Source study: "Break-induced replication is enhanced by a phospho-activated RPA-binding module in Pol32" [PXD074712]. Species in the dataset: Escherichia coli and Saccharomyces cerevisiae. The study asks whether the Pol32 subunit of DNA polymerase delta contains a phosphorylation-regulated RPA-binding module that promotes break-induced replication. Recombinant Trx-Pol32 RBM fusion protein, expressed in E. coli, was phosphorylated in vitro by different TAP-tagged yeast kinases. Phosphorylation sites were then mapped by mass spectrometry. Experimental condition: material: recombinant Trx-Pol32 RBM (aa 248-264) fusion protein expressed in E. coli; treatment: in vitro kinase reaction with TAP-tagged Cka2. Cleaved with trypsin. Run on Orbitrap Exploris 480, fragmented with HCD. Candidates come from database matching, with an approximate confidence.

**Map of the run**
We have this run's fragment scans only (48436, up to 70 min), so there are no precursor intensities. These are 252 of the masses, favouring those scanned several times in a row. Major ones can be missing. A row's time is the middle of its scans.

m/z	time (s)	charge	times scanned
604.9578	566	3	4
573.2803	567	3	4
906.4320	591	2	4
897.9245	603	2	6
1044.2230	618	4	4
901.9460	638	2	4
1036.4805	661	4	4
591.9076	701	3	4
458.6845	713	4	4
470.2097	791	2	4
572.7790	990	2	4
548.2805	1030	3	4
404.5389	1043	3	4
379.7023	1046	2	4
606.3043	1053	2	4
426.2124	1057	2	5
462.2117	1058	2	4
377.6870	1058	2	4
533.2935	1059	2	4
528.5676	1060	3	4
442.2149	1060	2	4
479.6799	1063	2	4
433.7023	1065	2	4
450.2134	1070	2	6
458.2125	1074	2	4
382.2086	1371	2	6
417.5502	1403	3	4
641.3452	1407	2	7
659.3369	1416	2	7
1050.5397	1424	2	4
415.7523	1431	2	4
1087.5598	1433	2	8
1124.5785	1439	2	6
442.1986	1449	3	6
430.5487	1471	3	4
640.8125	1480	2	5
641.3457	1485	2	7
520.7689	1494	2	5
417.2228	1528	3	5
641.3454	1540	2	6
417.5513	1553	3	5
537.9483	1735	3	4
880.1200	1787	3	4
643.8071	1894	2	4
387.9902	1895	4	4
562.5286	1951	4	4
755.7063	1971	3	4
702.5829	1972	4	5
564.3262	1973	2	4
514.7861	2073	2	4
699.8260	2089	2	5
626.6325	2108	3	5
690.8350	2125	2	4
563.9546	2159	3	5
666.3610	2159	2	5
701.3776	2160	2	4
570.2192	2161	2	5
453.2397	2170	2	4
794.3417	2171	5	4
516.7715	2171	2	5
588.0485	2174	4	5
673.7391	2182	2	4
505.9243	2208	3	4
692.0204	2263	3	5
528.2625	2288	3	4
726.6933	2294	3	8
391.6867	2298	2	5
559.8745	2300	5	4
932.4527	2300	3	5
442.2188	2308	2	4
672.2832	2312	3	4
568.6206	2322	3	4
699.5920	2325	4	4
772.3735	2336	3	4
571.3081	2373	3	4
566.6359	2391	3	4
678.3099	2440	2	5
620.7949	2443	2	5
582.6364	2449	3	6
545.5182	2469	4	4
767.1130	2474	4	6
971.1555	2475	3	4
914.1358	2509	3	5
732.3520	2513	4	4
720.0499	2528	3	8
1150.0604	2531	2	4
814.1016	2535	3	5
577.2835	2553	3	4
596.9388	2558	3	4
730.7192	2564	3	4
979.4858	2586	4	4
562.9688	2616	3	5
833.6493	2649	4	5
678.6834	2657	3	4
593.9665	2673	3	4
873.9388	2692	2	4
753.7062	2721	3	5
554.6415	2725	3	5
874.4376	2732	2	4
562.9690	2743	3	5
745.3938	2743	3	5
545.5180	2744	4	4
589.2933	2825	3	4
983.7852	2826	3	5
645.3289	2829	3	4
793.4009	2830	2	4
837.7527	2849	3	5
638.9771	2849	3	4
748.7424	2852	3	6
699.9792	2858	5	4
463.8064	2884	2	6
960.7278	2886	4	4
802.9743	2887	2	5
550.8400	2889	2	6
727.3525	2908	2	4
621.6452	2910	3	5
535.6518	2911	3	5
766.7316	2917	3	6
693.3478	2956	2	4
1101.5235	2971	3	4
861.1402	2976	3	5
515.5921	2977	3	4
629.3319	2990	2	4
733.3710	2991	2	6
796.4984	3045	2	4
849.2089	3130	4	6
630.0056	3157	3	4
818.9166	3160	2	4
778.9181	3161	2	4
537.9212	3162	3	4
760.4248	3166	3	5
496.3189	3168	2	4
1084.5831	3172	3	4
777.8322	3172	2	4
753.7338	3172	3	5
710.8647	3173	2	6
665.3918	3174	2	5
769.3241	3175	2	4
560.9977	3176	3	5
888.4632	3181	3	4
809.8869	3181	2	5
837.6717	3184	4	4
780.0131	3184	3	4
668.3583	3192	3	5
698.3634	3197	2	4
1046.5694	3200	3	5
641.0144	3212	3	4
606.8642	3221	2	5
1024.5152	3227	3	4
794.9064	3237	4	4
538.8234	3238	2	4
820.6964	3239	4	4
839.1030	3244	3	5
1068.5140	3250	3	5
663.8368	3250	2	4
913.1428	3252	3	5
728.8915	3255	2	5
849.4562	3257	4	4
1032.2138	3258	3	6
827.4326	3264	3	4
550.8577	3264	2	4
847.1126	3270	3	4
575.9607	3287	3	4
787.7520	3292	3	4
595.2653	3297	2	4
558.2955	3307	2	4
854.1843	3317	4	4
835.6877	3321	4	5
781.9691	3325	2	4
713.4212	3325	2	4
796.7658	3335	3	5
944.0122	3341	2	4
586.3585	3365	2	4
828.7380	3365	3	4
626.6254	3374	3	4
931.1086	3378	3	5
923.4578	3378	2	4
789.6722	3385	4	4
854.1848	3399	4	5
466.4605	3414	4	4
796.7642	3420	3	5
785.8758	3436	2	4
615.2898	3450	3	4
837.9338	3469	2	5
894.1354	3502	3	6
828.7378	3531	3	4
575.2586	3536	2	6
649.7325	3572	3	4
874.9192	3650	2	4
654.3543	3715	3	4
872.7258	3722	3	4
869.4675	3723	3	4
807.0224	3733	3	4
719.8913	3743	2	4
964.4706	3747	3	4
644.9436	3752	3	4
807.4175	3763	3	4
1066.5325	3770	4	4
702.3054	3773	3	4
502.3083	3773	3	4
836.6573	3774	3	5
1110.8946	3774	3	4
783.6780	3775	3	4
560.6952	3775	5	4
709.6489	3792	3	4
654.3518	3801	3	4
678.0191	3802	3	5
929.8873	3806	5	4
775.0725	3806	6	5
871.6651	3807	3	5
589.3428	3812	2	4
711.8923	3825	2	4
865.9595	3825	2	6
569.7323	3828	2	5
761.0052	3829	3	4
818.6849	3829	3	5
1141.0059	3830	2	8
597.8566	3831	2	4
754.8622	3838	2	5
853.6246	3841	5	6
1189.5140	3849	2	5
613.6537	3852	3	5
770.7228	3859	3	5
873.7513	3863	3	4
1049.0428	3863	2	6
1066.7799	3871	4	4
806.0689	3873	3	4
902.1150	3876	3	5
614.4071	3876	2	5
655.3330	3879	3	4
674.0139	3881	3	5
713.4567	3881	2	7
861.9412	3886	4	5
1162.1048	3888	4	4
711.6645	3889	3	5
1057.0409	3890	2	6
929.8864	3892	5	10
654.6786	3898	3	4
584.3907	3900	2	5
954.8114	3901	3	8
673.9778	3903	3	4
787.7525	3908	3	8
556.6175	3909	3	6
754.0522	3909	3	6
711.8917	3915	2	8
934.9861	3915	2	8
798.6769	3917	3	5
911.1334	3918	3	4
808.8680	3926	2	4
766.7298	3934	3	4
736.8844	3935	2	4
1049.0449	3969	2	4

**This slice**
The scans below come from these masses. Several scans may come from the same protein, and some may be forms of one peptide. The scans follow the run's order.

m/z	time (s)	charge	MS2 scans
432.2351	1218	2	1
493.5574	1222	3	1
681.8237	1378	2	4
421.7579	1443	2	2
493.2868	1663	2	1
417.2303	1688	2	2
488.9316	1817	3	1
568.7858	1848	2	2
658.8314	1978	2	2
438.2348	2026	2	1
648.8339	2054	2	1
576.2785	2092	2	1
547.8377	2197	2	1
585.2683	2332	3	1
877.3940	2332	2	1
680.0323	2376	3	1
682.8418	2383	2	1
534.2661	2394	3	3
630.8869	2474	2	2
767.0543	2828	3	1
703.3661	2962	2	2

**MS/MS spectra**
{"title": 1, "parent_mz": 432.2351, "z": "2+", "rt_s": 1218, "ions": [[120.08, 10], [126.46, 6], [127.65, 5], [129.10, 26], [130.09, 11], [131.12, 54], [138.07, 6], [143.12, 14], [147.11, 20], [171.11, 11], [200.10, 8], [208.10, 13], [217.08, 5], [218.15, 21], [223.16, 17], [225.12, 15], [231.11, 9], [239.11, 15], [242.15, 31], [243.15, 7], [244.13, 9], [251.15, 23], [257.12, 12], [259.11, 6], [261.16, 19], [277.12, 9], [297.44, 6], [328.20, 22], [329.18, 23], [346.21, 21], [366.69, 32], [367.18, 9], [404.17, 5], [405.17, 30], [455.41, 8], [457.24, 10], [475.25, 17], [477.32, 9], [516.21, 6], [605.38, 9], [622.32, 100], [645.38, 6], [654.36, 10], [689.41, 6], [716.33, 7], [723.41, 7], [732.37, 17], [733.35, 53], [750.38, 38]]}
Potential peptides:
1) IQFEQAK | 99%
Peak labels:
| m/z | ion |
|---|---|
| 622.32 | y5 |
| 733.35 | y6-17 |
| 750.38 | y6 |
| 366.69 | y6-18(2+) |
| 242.15 | b2 |
| 405.17 | QFE internal |
| 129.10 | y1-18 |
| 329.18 | y3-17 |
| 328.20 | y3-18 |
| 346.21 | y3 |
| 218.15 | y2 |
| 147.11 | y1 |
| 475.25 | y4 |
| 732.37 | y6-18 |
| 225.12 | b2-17 |
| 130.09 | y1-17 |
| 120.08 | imm(F) |
| 457.24 | y4-18 |
| 367.18 | y6-17(2+) |
| 200.10 | QA internal |

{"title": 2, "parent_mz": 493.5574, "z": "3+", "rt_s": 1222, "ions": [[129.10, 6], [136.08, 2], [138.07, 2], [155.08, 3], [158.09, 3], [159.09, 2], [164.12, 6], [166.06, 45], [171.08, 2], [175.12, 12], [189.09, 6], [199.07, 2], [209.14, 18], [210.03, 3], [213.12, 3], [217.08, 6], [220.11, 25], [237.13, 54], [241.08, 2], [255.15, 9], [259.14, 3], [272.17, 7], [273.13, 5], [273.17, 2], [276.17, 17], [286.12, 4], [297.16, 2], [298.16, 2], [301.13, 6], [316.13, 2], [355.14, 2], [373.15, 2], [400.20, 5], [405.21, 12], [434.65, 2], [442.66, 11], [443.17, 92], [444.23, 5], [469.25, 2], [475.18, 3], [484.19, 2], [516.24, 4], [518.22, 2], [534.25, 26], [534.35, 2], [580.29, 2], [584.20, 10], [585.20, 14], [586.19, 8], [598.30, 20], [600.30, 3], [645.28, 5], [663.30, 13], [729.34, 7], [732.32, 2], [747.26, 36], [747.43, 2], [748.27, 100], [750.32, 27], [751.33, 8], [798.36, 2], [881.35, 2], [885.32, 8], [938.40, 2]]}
Potential peptides:
1) KWEPGM(ox)AEEETR | 99%
Peak labels:
| m/z | ion |
|---|---|
| 534.25 | y4 |
| 598.30 | b5 |
| 276.17 | y2 |
| 663.30 | y5 |
| 175.12 | y1 |
| 405.21 | y3 |
| 645.28 | y5-18 |
| 444.23 | b3 |
| 516.24 | y4-18 |
| 158.09 | b2(2+) |
| 259.14 | y2-17 |
| 159.09 | imm(W) |
| 298.16 | b2-17 |
| 798.36 | b7-18 |
| 518.22 | y9(2+) |
| 580.29 | b5-18 |
| 938.40 | y8 |

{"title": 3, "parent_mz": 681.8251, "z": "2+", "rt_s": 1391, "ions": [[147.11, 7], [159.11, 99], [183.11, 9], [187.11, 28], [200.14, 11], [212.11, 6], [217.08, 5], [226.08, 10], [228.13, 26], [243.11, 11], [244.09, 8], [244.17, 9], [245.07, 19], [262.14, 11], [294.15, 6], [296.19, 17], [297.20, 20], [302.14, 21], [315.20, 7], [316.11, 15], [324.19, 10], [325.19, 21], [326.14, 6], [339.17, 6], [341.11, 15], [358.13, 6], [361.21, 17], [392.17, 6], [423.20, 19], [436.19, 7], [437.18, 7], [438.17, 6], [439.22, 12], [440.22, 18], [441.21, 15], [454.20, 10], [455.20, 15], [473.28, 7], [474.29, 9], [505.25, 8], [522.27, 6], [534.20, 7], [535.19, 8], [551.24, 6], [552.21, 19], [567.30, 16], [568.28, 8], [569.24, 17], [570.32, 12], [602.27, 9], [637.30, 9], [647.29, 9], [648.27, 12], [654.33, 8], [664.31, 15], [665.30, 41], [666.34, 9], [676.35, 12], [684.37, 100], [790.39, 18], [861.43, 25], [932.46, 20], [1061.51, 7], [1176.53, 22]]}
Potential peptides:
1) SVDEAANSDIVDK | 99%
Peak labels:
| m/z | ion |
|---|---|
| 159.11 | a2 |
| 187.11 | b2 |
| 861.43 | y8 |
| 1176.53 | y11 |
| 302.14 | b3 |
| 932.46 | y9 |
| 790.39 | y7 |
| 361.21 | y3 |
| 316.11 | DEA internal |
| 676.35 | y6 |
| 262.14 | y2 |
| 474.29 | y4 |
| 1061.51 | y10 |
| 147.11 | y1 |

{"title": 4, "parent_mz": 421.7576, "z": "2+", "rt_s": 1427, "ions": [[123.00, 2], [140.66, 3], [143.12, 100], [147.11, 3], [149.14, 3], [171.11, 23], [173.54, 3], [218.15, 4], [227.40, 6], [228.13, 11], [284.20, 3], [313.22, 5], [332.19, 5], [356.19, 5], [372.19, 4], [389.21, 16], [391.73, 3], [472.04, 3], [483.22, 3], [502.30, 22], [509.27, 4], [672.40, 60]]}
Potential peptides:
1) AVGLLGNAK | 99%
Peak labels:
| m/z | ion |
|---|---|
| 143.12 | a2 |
| 672.40 | y7 |
| 171.11 | b2 |
| 502.30 | y5 |
| 389.21 | y4 |
| 228.13 | b3 |
| 332.19 | y3 |
| 356.19 | LGNA internal |
| 218.15 | y2 |
| 372.19 | y4-17 |
| 147.11 | y1 |
| 284.20 | GLL internal |

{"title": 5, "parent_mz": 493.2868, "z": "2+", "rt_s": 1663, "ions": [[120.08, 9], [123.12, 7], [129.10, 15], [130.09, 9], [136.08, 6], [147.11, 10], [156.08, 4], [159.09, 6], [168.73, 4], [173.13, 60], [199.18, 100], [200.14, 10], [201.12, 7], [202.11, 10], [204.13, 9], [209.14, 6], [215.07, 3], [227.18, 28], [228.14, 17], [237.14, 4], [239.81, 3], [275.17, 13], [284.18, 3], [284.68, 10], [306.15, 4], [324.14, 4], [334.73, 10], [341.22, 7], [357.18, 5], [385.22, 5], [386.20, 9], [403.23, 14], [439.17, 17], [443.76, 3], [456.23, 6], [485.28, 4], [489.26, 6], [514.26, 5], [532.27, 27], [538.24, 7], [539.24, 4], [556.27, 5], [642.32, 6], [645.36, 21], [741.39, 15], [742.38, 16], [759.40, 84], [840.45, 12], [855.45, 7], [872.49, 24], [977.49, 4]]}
Potential peptides:
1) LLNLEQAGK | 99%
Peak labels:
| m/z | ion |
|---|---|
| 199.18 | a2 |
| 759.40 | y7 |
| 227.18 | b2 |
| 532.27 | y5 |
| 872.49 | y8 |
| 645.36 | y6 |
| 228.14 | LN internal |
| 742.38 | y7-17 |
| 741.39 | y7-18 |
| 129.10 | y1-18 |
| 403.23 | y4 |
| 275.17 | y3 |
| 147.11 | y1 |
| 200.14 | LN-28 internal |
| 386.20 | y4-17 |
| 130.09 | y1-17 |
| 204.13 | y2 |
| 341.22 | b3 |
| 855.45 | y8-17 |
| 357.18 | NLE internal |
| 385.22 | y4-18 |
| 514.26 | y5-18 |

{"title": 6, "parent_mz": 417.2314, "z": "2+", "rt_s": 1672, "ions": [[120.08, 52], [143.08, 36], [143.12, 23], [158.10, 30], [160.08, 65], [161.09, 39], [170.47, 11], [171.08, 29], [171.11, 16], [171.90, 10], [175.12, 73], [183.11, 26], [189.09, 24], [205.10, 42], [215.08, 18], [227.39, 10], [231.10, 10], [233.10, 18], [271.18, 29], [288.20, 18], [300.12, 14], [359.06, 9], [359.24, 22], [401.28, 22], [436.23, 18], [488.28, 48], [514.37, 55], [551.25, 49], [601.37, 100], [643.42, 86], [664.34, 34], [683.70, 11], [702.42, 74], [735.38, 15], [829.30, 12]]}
Potential peptides:
1) MTLEAIR | 99%
Peak labels:
| m/z | ion |
|---|---|
| 601.37 | y5 |
| 702.42 | y6 |
| 175.12 | y1 |
| 488.28 | y4 |
| 205.10 | a2 |
| 271.18 | y2-17 |
| 359.24 | y3 |
| 288.20 | y2 |
| 215.08 | b2-18 |
| 233.10 | b2 |

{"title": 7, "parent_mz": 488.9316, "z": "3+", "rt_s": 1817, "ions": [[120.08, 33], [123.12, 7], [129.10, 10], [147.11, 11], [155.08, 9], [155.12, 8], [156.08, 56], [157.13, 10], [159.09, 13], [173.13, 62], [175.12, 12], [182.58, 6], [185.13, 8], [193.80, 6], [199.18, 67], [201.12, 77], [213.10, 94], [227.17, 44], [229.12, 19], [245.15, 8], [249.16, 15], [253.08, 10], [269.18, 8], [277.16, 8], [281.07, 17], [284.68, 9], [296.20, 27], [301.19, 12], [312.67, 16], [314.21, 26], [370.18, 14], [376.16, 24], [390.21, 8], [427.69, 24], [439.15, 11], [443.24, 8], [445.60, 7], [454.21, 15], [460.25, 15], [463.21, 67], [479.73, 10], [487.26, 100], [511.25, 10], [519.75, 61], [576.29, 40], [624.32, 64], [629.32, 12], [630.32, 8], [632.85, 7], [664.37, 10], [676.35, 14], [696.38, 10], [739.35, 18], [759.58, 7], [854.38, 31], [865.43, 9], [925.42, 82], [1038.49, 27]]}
Potential peptides:
1) LSILIADDHPTNR | 99%
Peak labels:
| m/z | ion |
|---|---|
| 487.26 | y4 |
| 925.42 | y8 |
| 201.12 | b2 |
| 463.21 | y8(2+) |
| 199.18 | IL-28 internal |
| 624.32 | y5 |
| 173.13 | a2 |
| 519.75 | y9(2+) |
| 227.17 | IL internal |
| 576.29 | y10(2+) |
| 854.38 | y7 |
| 1038.49 | y9 |
| 296.20 | b3-18 |
| 314.21 | b3 |
| 427.69 | y7(2+) |
| 739.35 | y6 |
| 312.67 | y5(2+) |
| 454.21 | y8-18(2+) |
| 676.35 | y12(2+) |
| 370.18 | y6(2+) |
| 175.12 | y1 |
| 157.13 | IA-28 internal |
| 511.25 | y9-17(2+) |
| 390.21 | y3 |
| 185.13 | IA internal |
| 632.85 | y11(2+) |

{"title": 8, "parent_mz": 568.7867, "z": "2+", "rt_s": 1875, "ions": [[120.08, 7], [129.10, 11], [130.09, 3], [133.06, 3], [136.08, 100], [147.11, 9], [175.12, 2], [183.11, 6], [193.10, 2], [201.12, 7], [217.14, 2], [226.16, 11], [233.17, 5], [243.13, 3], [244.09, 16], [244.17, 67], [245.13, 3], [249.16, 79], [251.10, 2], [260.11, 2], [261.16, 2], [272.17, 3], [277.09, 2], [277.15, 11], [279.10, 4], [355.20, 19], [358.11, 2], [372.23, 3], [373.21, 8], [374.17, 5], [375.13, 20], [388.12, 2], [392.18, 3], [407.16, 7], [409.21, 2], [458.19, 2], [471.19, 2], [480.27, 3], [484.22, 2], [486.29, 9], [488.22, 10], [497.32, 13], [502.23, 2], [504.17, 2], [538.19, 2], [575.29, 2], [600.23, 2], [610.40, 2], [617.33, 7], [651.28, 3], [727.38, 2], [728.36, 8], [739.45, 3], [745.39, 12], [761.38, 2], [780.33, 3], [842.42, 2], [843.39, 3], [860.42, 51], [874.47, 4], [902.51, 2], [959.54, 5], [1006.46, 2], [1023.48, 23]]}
Potential peptides:
1) LYDQMLEPK | 99%
Peak labels:
| m/z | ion |
|---|---|
| 136.08 | imm(Y) |
| 249.16 | a2 |
| 244.17 | y2 |
| 860.42 | y7 |
| 1023.48 | y8 |
| 375.13 | DQM internal |
| 355.20 | y3-18 |
| 244.09 | DQ internal |
| 745.39 | y6 |
| 226.16 | y2-18 |
| 129.10 | y1-18 |
| 277.15 | b2 |
| 488.22 | DQML internal |
| 486.29 | y4 |
| 147.11 | y1 |
| 373.21 | y3 |
| 728.36 | y6-17 |
| 617.33 | y5 |
| 407.16 | YDQ internal |
| 374.17 | b3-18 |
| 279.10 | YD internal |
| 392.18 | b3 |
| 130.09 | y1-17 |
| 651.28 | b5 |
| 843.39 | y7-17 |
| 243.13 | LE internal |
| 245.13 | ML internal |
| 538.19 | YDQM internal |
| 502.23 | b4-18 |
| 1006.46 | y8-17 |
| 727.38 | y6-18 |
| 217.14 | ML-28 internal |
| 260.11 | QM internal |
| 251.10 | YD-28 internal |
| 842.42 | y7-18 |
Looks chimeric with: EVEEM(ox)IGYEIPKPR, 3+, precursor 569.29. Ions: y1 175.12, y2 272.17, y4 497.32, y5 610.40, y6 739.45, y7 902.51

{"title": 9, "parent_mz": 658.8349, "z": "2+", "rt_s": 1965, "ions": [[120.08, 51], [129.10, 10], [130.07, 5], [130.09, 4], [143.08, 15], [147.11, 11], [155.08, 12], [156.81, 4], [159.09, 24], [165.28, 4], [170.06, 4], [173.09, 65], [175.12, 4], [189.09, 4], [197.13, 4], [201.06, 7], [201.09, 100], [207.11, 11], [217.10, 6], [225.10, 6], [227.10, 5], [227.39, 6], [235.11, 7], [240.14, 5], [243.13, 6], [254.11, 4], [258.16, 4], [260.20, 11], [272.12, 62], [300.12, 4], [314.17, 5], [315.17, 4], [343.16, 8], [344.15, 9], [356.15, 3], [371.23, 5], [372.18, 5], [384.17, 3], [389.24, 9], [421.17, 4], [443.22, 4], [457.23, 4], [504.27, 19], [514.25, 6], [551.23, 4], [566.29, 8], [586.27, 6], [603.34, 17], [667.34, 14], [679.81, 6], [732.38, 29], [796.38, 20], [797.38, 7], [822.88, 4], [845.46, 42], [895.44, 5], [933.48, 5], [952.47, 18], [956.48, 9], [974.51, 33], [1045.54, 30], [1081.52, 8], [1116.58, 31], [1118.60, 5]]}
Potential peptides:
1) AEAAELEVDELK | 99%
Peak labels:
| m/z | ion |
|---|---|
| 201.09 | b2 |
| 173.09 | a2 |
| 272.12 | b3 |
| 845.46 | y7 |
| 974.51 | y8 |
| 1116.58 | y10 |
| 1045.54 | y9 |
| 732.38 | y6 |
| 504.27 | y4 |
| 603.34 | y5 |
| 143.08 | AA internal |
| 147.11 | y1 |
| 260.20 | y2 |
| 129.10 | y1-18 |
| 344.15 | EVD internal |
| 389.24 | y3 |
| 343.16 | b4 |
| 243.13 | EL internal |
| 371.23 | y3-18 |
| 314.17 | AEL internal |
| 372.18 | ELE internal |
| 315.17 | a4 |
| 254.11 | b3-18 |
| 457.23 | LEVD internal |
| 130.09 | y1-17 |

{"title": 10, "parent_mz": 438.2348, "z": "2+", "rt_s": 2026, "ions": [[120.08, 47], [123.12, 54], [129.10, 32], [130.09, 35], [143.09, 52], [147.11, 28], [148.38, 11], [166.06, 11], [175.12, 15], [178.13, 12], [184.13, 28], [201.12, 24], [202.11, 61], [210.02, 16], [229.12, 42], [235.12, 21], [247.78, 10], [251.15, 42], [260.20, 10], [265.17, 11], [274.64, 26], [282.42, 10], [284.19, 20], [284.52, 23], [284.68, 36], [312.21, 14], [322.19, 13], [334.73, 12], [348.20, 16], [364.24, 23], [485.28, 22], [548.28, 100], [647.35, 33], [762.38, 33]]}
Potential peptides:
1) IDVPEFR | 95%
Peak labels:
| m/z | ion |
|---|---|
| 548.28 | y4 |
| 120.08 | imm(F) |
| 229.12 | b2 |
| 762.38 | y6 |
| 647.35 | y5 |
| 274.64 | y4(2+) |
| 201.12 | a2 |
| 175.12 | y1 |
| 322.19 | y2 |

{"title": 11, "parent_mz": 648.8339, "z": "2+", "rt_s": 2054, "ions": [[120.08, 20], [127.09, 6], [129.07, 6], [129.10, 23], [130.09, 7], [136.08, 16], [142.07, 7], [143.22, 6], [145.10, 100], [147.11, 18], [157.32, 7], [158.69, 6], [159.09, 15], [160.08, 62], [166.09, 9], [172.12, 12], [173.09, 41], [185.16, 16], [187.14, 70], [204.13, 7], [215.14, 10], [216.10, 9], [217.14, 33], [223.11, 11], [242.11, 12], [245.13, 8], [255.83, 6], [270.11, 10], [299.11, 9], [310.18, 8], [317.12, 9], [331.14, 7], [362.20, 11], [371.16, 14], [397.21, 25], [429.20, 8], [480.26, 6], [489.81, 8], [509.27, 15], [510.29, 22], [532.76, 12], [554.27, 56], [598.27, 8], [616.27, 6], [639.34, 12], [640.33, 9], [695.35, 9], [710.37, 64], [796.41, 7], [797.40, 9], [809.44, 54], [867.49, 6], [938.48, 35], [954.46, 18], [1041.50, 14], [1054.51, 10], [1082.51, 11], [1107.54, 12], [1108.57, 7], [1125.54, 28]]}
Potential peptides:
1) TIQSATWFSAGK | 99%
Peak labels:
| m/z | ion |
|---|---|
| 187.14 | a2 |
| 129.10 | y1-18 |
| 120.08 | imm(F) |
| 147.11 | y1 |
| 954.46 | y9 |
| 509.27 | y5 |
| 159.09 | imm(W) |
| 532.76 | y10-18(2+) |
| 362.20 | y4 |
| 1082.51 | y10 |
| 215.14 | b2 |
| 640.33 | precursor-17(2+) |
| 695.35 | y6 |
| 216.10 | SAG internal |
| 130.09 | y1-17 |
| 204.13 | y2 |
| 796.41 | y7 |

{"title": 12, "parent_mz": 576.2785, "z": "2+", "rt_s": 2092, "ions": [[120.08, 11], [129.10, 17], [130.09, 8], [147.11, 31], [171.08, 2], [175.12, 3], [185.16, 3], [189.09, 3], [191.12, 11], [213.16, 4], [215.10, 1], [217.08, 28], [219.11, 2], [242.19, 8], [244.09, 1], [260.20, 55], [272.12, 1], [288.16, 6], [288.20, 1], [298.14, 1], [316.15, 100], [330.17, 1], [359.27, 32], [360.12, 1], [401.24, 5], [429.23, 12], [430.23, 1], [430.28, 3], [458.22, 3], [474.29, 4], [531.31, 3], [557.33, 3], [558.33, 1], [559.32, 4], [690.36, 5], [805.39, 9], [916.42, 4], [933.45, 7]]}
Potential peptides:
1) AFQDMEAALR | 99%
Peak labels:
| m/z | ion |
|---|---|
| 120.08 | imm(F) |
| 191.12 | a2 |
| 805.39 | y7 |
| 933.45 | y8 |
| 690.36 | y6 |
| 559.32 | y5 |
| 916.42 | y8-17 |
| 458.22 | y8-18(2+) |
| 430.28 | y4 |
| 175.12 | y1 |
| 219.11 | b2 |

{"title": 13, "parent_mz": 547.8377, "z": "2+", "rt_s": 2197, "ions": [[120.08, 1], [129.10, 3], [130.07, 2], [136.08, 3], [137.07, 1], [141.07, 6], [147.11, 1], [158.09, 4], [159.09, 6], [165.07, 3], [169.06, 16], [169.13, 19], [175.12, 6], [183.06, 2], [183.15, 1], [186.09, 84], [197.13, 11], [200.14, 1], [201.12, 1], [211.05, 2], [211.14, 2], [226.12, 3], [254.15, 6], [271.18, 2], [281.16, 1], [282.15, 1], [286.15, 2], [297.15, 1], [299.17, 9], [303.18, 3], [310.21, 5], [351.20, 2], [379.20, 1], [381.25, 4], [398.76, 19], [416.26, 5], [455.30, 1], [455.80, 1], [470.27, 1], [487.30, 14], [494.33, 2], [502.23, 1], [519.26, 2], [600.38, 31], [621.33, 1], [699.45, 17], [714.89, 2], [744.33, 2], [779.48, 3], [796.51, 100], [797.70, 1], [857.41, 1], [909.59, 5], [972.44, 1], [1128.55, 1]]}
Potential peptides:
1) ANLPVLAIQR | 99%
Peak labels:
| m/z | ion |
|---|---|
| 796.51 | y7 |
| 186.09 | b2 |
| 600.38 | y5 |
| 398.76 | y7(2+) |
| 169.13 | PV-28 internal |
| 699.45 | y6 |
| 169.06 | b2-17 |
| 487.30 | y4 |
| 197.13 | PV internal |
| 299.17 | b3 |
| 175.12 | y1 |
| 909.59 | y8 |
| 416.26 | y3 |
| 310.21 | LPV internal |
| 158.09 | a2 |
| 381.25 | PVLA internal |
| 779.48 | y7-17 |
| 303.18 | y2 |
| 286.15 | y2-17 |
| 494.33 | PVLAI internal |
| 211.14 | LP internal |
| 271.18 | a3 |
| 470.27 | y4-17 |
| 183.15 | LP-28 internal |
| 282.15 | b3-17 |
| 379.20 | b4-17 |
| 281.16 | b3-18 |
| 455.30 | y8(2+) |
Looks chimeric with: KFENPVYWGVDLSSEHER, 4+, precursor 548.76. Ions: b4 519.26, y6 744.33, y7 857.41, y8 972.44

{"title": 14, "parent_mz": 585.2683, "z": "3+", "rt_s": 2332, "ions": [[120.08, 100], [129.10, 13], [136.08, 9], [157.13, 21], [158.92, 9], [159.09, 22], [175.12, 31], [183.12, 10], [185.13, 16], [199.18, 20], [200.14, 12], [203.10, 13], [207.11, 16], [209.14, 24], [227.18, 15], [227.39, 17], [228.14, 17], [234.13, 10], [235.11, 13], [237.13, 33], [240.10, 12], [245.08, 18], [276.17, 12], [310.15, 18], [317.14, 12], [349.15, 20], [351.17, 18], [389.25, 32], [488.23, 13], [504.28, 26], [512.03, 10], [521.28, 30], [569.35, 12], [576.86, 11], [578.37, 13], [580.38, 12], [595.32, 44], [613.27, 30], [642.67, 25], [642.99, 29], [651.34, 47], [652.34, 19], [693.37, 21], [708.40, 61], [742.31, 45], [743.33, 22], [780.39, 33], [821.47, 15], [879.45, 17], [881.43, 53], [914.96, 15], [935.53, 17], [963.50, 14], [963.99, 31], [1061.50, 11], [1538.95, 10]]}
Potential peptides:
1) HVFNDEMTEFDLTR | 99%
Peak labels:
| m/z | ion |
|---|---|
| 120.08 | imm(F) |
| 881.43 | y7 |
| 651.34 | y5 |
| 742.31 | b6 |
| 237.13 | b2 |
| 780.39 | y6 |
| 389.25 | y3 |
| 175.12 | y1 |
| 613.27 | b5 |
| 504.28 | y4 |
| 209.14 | a2 |
| 276.17 | y2 |

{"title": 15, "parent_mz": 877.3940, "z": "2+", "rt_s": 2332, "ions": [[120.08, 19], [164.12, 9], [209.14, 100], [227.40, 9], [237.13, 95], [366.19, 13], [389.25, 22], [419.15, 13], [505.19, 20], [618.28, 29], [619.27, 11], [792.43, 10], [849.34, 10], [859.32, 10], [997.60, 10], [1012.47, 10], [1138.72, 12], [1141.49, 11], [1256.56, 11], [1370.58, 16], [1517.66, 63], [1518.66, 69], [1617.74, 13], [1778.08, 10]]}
Potential peptides:
1) HVFNDEMTEFDLTR | 90%
Peak labels:
| m/z | ion |
|---|---|
| 209.14 | a2 |
| 237.13 | b2 |
| 1518.66 | y12 13C |
| 1517.66 | y12 |
| 389.25 | y3 |
| 120.08 | imm(F) |
| 1370.58 | y11 |
| 366.19 | b3-18 |
| 1256.56 | y10 |
| 1012.47 | y8 |

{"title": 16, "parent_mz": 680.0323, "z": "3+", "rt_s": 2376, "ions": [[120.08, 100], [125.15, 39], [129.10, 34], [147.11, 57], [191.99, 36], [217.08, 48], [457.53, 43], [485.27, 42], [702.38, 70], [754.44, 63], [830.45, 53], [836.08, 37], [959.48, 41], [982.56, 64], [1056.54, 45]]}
Potential peptides:
1) KDQLLGVIDPEQAENQIK | 90%
Peak labels:
| m/z | ion |
|---|---|
| 702.38 | y6 |
| 982.56 | b9 |
| 754.44 | b7 |
| 147.11 | y1 |
| 830.45 | y7 |
| 1056.54 | y9 |
| 485.27 | b4 |
| 959.48 | y8 |
| 129.10 | y1-18 |

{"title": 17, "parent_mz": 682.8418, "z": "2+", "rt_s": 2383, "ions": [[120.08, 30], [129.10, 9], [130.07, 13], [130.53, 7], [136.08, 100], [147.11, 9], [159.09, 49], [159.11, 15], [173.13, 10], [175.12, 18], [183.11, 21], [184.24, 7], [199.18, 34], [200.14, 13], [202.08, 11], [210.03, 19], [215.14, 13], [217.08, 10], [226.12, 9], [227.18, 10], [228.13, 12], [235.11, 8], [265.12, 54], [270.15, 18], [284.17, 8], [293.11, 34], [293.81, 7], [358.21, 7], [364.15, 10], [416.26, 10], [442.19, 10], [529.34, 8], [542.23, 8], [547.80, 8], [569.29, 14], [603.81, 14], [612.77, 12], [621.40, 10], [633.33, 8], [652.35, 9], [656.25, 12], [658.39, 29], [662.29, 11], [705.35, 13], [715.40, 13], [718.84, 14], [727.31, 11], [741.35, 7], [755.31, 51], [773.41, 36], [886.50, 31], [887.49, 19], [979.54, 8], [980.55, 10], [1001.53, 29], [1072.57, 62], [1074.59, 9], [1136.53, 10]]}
Potential peptides:
1) YEADLDELQIR | 90%
Peak labels:
| m/z | ion |
|---|---|
| 136.08 | imm(Y) |
| 1072.57 | y9 |
| 265.12 | a2 |
| 773.41 | y6 |
| 293.11 | b2 |
| 886.50 | y7 |
| 658.39 | y5 |
| 1001.53 | y8 |
| 175.12 | y1 |
| 416.26 | y3 |
| 364.15 | b3 |
| 529.34 | y4 |

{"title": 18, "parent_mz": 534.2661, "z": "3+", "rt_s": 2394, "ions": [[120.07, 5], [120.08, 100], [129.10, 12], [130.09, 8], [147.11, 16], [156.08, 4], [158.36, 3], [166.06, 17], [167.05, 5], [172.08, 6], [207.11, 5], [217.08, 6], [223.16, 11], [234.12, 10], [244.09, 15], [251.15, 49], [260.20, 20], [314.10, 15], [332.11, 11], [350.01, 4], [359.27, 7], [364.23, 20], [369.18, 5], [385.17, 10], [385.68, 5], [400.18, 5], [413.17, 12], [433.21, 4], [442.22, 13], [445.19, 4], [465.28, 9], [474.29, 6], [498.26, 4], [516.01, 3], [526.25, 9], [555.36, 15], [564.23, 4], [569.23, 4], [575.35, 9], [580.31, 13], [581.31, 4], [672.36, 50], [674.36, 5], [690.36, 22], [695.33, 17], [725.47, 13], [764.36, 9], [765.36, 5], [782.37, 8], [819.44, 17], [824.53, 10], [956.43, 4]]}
Potential peptides: unidentified

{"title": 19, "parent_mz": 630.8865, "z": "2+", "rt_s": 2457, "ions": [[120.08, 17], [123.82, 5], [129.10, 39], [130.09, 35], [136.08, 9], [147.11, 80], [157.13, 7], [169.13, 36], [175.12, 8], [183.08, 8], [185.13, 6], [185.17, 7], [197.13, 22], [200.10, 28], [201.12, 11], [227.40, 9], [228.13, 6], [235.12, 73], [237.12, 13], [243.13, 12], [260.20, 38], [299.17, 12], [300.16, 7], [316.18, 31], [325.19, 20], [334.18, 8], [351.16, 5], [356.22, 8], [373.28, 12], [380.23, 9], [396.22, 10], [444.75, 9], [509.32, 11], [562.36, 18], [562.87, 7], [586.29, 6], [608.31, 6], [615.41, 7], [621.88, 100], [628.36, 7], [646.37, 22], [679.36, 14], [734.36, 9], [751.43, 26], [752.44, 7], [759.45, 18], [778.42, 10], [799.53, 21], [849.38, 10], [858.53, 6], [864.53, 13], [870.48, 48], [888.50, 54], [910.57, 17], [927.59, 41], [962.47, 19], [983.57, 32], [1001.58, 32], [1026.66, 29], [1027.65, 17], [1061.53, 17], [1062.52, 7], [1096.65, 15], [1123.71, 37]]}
Potential peptides:
1) HPVQALLEIIK | 99%
Peak labels:
| m/z | ion |
|---|---|
| 621.88 | precursor-18(2+) |
| 147.11 | y1 |
| 235.12 | b2 |
| 888.50 | b8 |
| 870.48 | b8-18 |
| 927.59 | y8 |
| 129.10 | y1-18 |
| 260.20 | y2 |
| 1123.71 | y10 |
| 169.13 | PV-28 internal |
| 130.09 | y1-17 |
| 1001.58 | b9 |
| 983.57 | b9-18 |
| 316.18 | b3-18 |
| 1026.66 | y9 |
| 200.10 | QA internal |
| 646.37 | b6 |
| 197.13 | PV internal |
| 799.53 | y7 |
| 325.19 | PVQ internal |
| 562.36 | y10(2+) |
| 759.45 | b7 |
| 910.57 | y8-17 |
| 1096.65 | b10-18 |
| 243.13 | LE internal |
| 299.17 | VQA internal |
| 373.28 | y3 |
| 396.22 | PVQA internal |
| 380.23 | b7(2+) |
| 444.75 | b8(2+) |
| 334.18 | b3 |
| 628.36 | b6-18 |
| 157.13 | AL-28 internal |
| 615.41 | y5 |
| 185.13 | AL internal |
| 228.13 | VQ internal |

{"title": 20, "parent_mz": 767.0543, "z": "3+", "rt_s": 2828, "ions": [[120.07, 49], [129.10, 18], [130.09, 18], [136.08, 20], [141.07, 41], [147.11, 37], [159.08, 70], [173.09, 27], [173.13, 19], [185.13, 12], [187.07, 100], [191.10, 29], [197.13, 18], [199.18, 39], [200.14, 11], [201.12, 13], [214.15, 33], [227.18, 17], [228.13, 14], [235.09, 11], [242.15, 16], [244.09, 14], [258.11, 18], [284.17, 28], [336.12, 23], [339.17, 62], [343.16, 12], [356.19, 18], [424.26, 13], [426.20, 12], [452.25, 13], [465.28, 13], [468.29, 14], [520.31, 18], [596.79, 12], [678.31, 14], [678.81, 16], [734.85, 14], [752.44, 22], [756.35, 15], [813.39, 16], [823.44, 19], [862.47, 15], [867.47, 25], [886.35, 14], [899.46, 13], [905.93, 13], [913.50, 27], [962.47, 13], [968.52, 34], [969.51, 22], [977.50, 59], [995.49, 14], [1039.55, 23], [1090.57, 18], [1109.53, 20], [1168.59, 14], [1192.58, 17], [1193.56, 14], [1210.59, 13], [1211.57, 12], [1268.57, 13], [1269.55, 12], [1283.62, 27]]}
Potential peptides:
1) QLNLLGYDVDEATDGVQALHK | 99%
Peak labels:
| m/z | ion |
|---|---|
| 339.17 | b3-17 |
| 147.11 | y1 |
| 968.52 | y9 |
| 214.15 | a2 |
| 284.17 | y2 |
| 1283.62 | y12 |
| 867.47 | y8 |
| 1039.55 | y10 |
| 336.12 | GYD internal |
| 752.44 | y7 |
| 136.08 | imm(Y) |
| 129.10 | y1-18 |
| 130.09 | y1-17 |
| 356.19 | b3 |
| 242.15 | b2 |
| 468.29 | y4 |
| 1168.59 | y11 |
| 899.46 | b8-18 |
| 452.25 | b4-17 |

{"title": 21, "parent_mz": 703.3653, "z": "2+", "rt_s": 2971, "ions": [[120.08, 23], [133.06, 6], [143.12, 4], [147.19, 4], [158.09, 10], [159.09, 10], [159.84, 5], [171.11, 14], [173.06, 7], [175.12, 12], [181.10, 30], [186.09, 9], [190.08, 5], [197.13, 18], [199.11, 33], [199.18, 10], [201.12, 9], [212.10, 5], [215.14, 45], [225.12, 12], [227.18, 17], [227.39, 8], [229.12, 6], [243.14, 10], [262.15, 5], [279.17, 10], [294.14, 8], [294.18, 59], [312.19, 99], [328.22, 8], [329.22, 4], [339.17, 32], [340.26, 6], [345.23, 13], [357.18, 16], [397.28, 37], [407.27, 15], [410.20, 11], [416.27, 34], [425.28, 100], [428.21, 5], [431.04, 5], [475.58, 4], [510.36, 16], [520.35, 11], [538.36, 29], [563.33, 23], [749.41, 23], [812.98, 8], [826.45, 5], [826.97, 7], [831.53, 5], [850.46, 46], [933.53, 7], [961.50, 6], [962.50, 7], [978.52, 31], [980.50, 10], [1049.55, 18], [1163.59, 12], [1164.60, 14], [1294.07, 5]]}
Potential peptides:
1) ELNAQTWFAGLR | 99%
Peak labels:
| m/z | ion |
|---|---|
| 850.46 | y7 |
| 215.14 | a2 |
| 416.27 | y4 |
| 339.17 | b3-18 |
| 978.52 | y8 |
| 563.33 | y5 |
| 120.08 | imm(F) |
| 749.41 | y6 |
| 1049.55 | y9 |
| 357.18 | b3 |
| 1164.60 | y10 13C |
| 345.23 | y3 |
| 175.12 | y1 |
| 225.12 | b2-18 |
| 1163.59 | y10 |
| 410.20 | b4-18 |
| 243.14 | b2 |
| 159.09 | imm(W) |
| 158.09 | y1-17 |
| 962.50 | y8-17 13C |
| 961.50 | y8-17 |
| 428.21 | b4 |

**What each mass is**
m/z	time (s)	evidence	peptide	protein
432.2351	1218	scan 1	IQFEQAK	mukB
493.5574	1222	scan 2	KWEPGM(ox)AEEETR	cysH
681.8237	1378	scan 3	SVDEAANSDIVDK	atpF
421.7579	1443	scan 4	AVGLLGNAK	ydiJ
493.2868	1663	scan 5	LLNLEQAGK	bamC
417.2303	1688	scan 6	MTLEAIR	mukB
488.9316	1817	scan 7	LSILIADDHPTNR	evgS
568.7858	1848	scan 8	LYDQMLEPK	nuoB
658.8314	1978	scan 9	AEAAELEVDELK	mukB
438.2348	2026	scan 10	IDVPEFR	ydiJ
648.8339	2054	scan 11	TIQSATWFSAGK	ais
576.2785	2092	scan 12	AFQDMEAALR	mukB
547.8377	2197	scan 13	ANLPVLAIQR	cysH
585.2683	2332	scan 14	HVFNDEMTEFDLTR	ydiJ
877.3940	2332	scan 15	HVFNDEMTEFDLTR	ydiJ
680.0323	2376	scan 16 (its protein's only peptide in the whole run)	KDQLLGVIDPEQAENQIK	macA (rests on one peptide)
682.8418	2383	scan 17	YEADLDELQIR	mukB
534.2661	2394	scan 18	not assigned	-
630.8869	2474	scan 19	HPVQALLEIIK	ydiJ
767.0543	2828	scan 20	QLNLLGYDVDEATDGVQALHK	evgS
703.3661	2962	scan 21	ELNAQTWFAGLR	cysH

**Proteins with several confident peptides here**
- Scans 1, 6, 9, 12 and 17: 5 peptides of Chromosome partition protein MukB (mukB, Q8XDG0). These scans cover residues 231-240, 244-250, 353-363, 385-396 and 864-870 of its 1486 residues.
- Scans 2, 13 and 21: 3 peptides of Phosphoadenosine 5'-phosphosulfate reductase (cysH, Q8X7U3). These scans cover residues 146-157, 165-174 and 220-231 of its 244 residues.
- Scans 4, 10, 14, 15 and 19: 4 peptides of D-2-hydroxyglutarate dehydrogenase (ydiJ, P77748). These scans cover residues 246-259, 405-413, 687-693 and 1008-1018 of its 1018 residues.
- Scans 7 and 20: 2 peptides of Sensor protein EvgS (evgS, P58402). These scans cover residues 959-971 and 977-997 of its 1197 residues.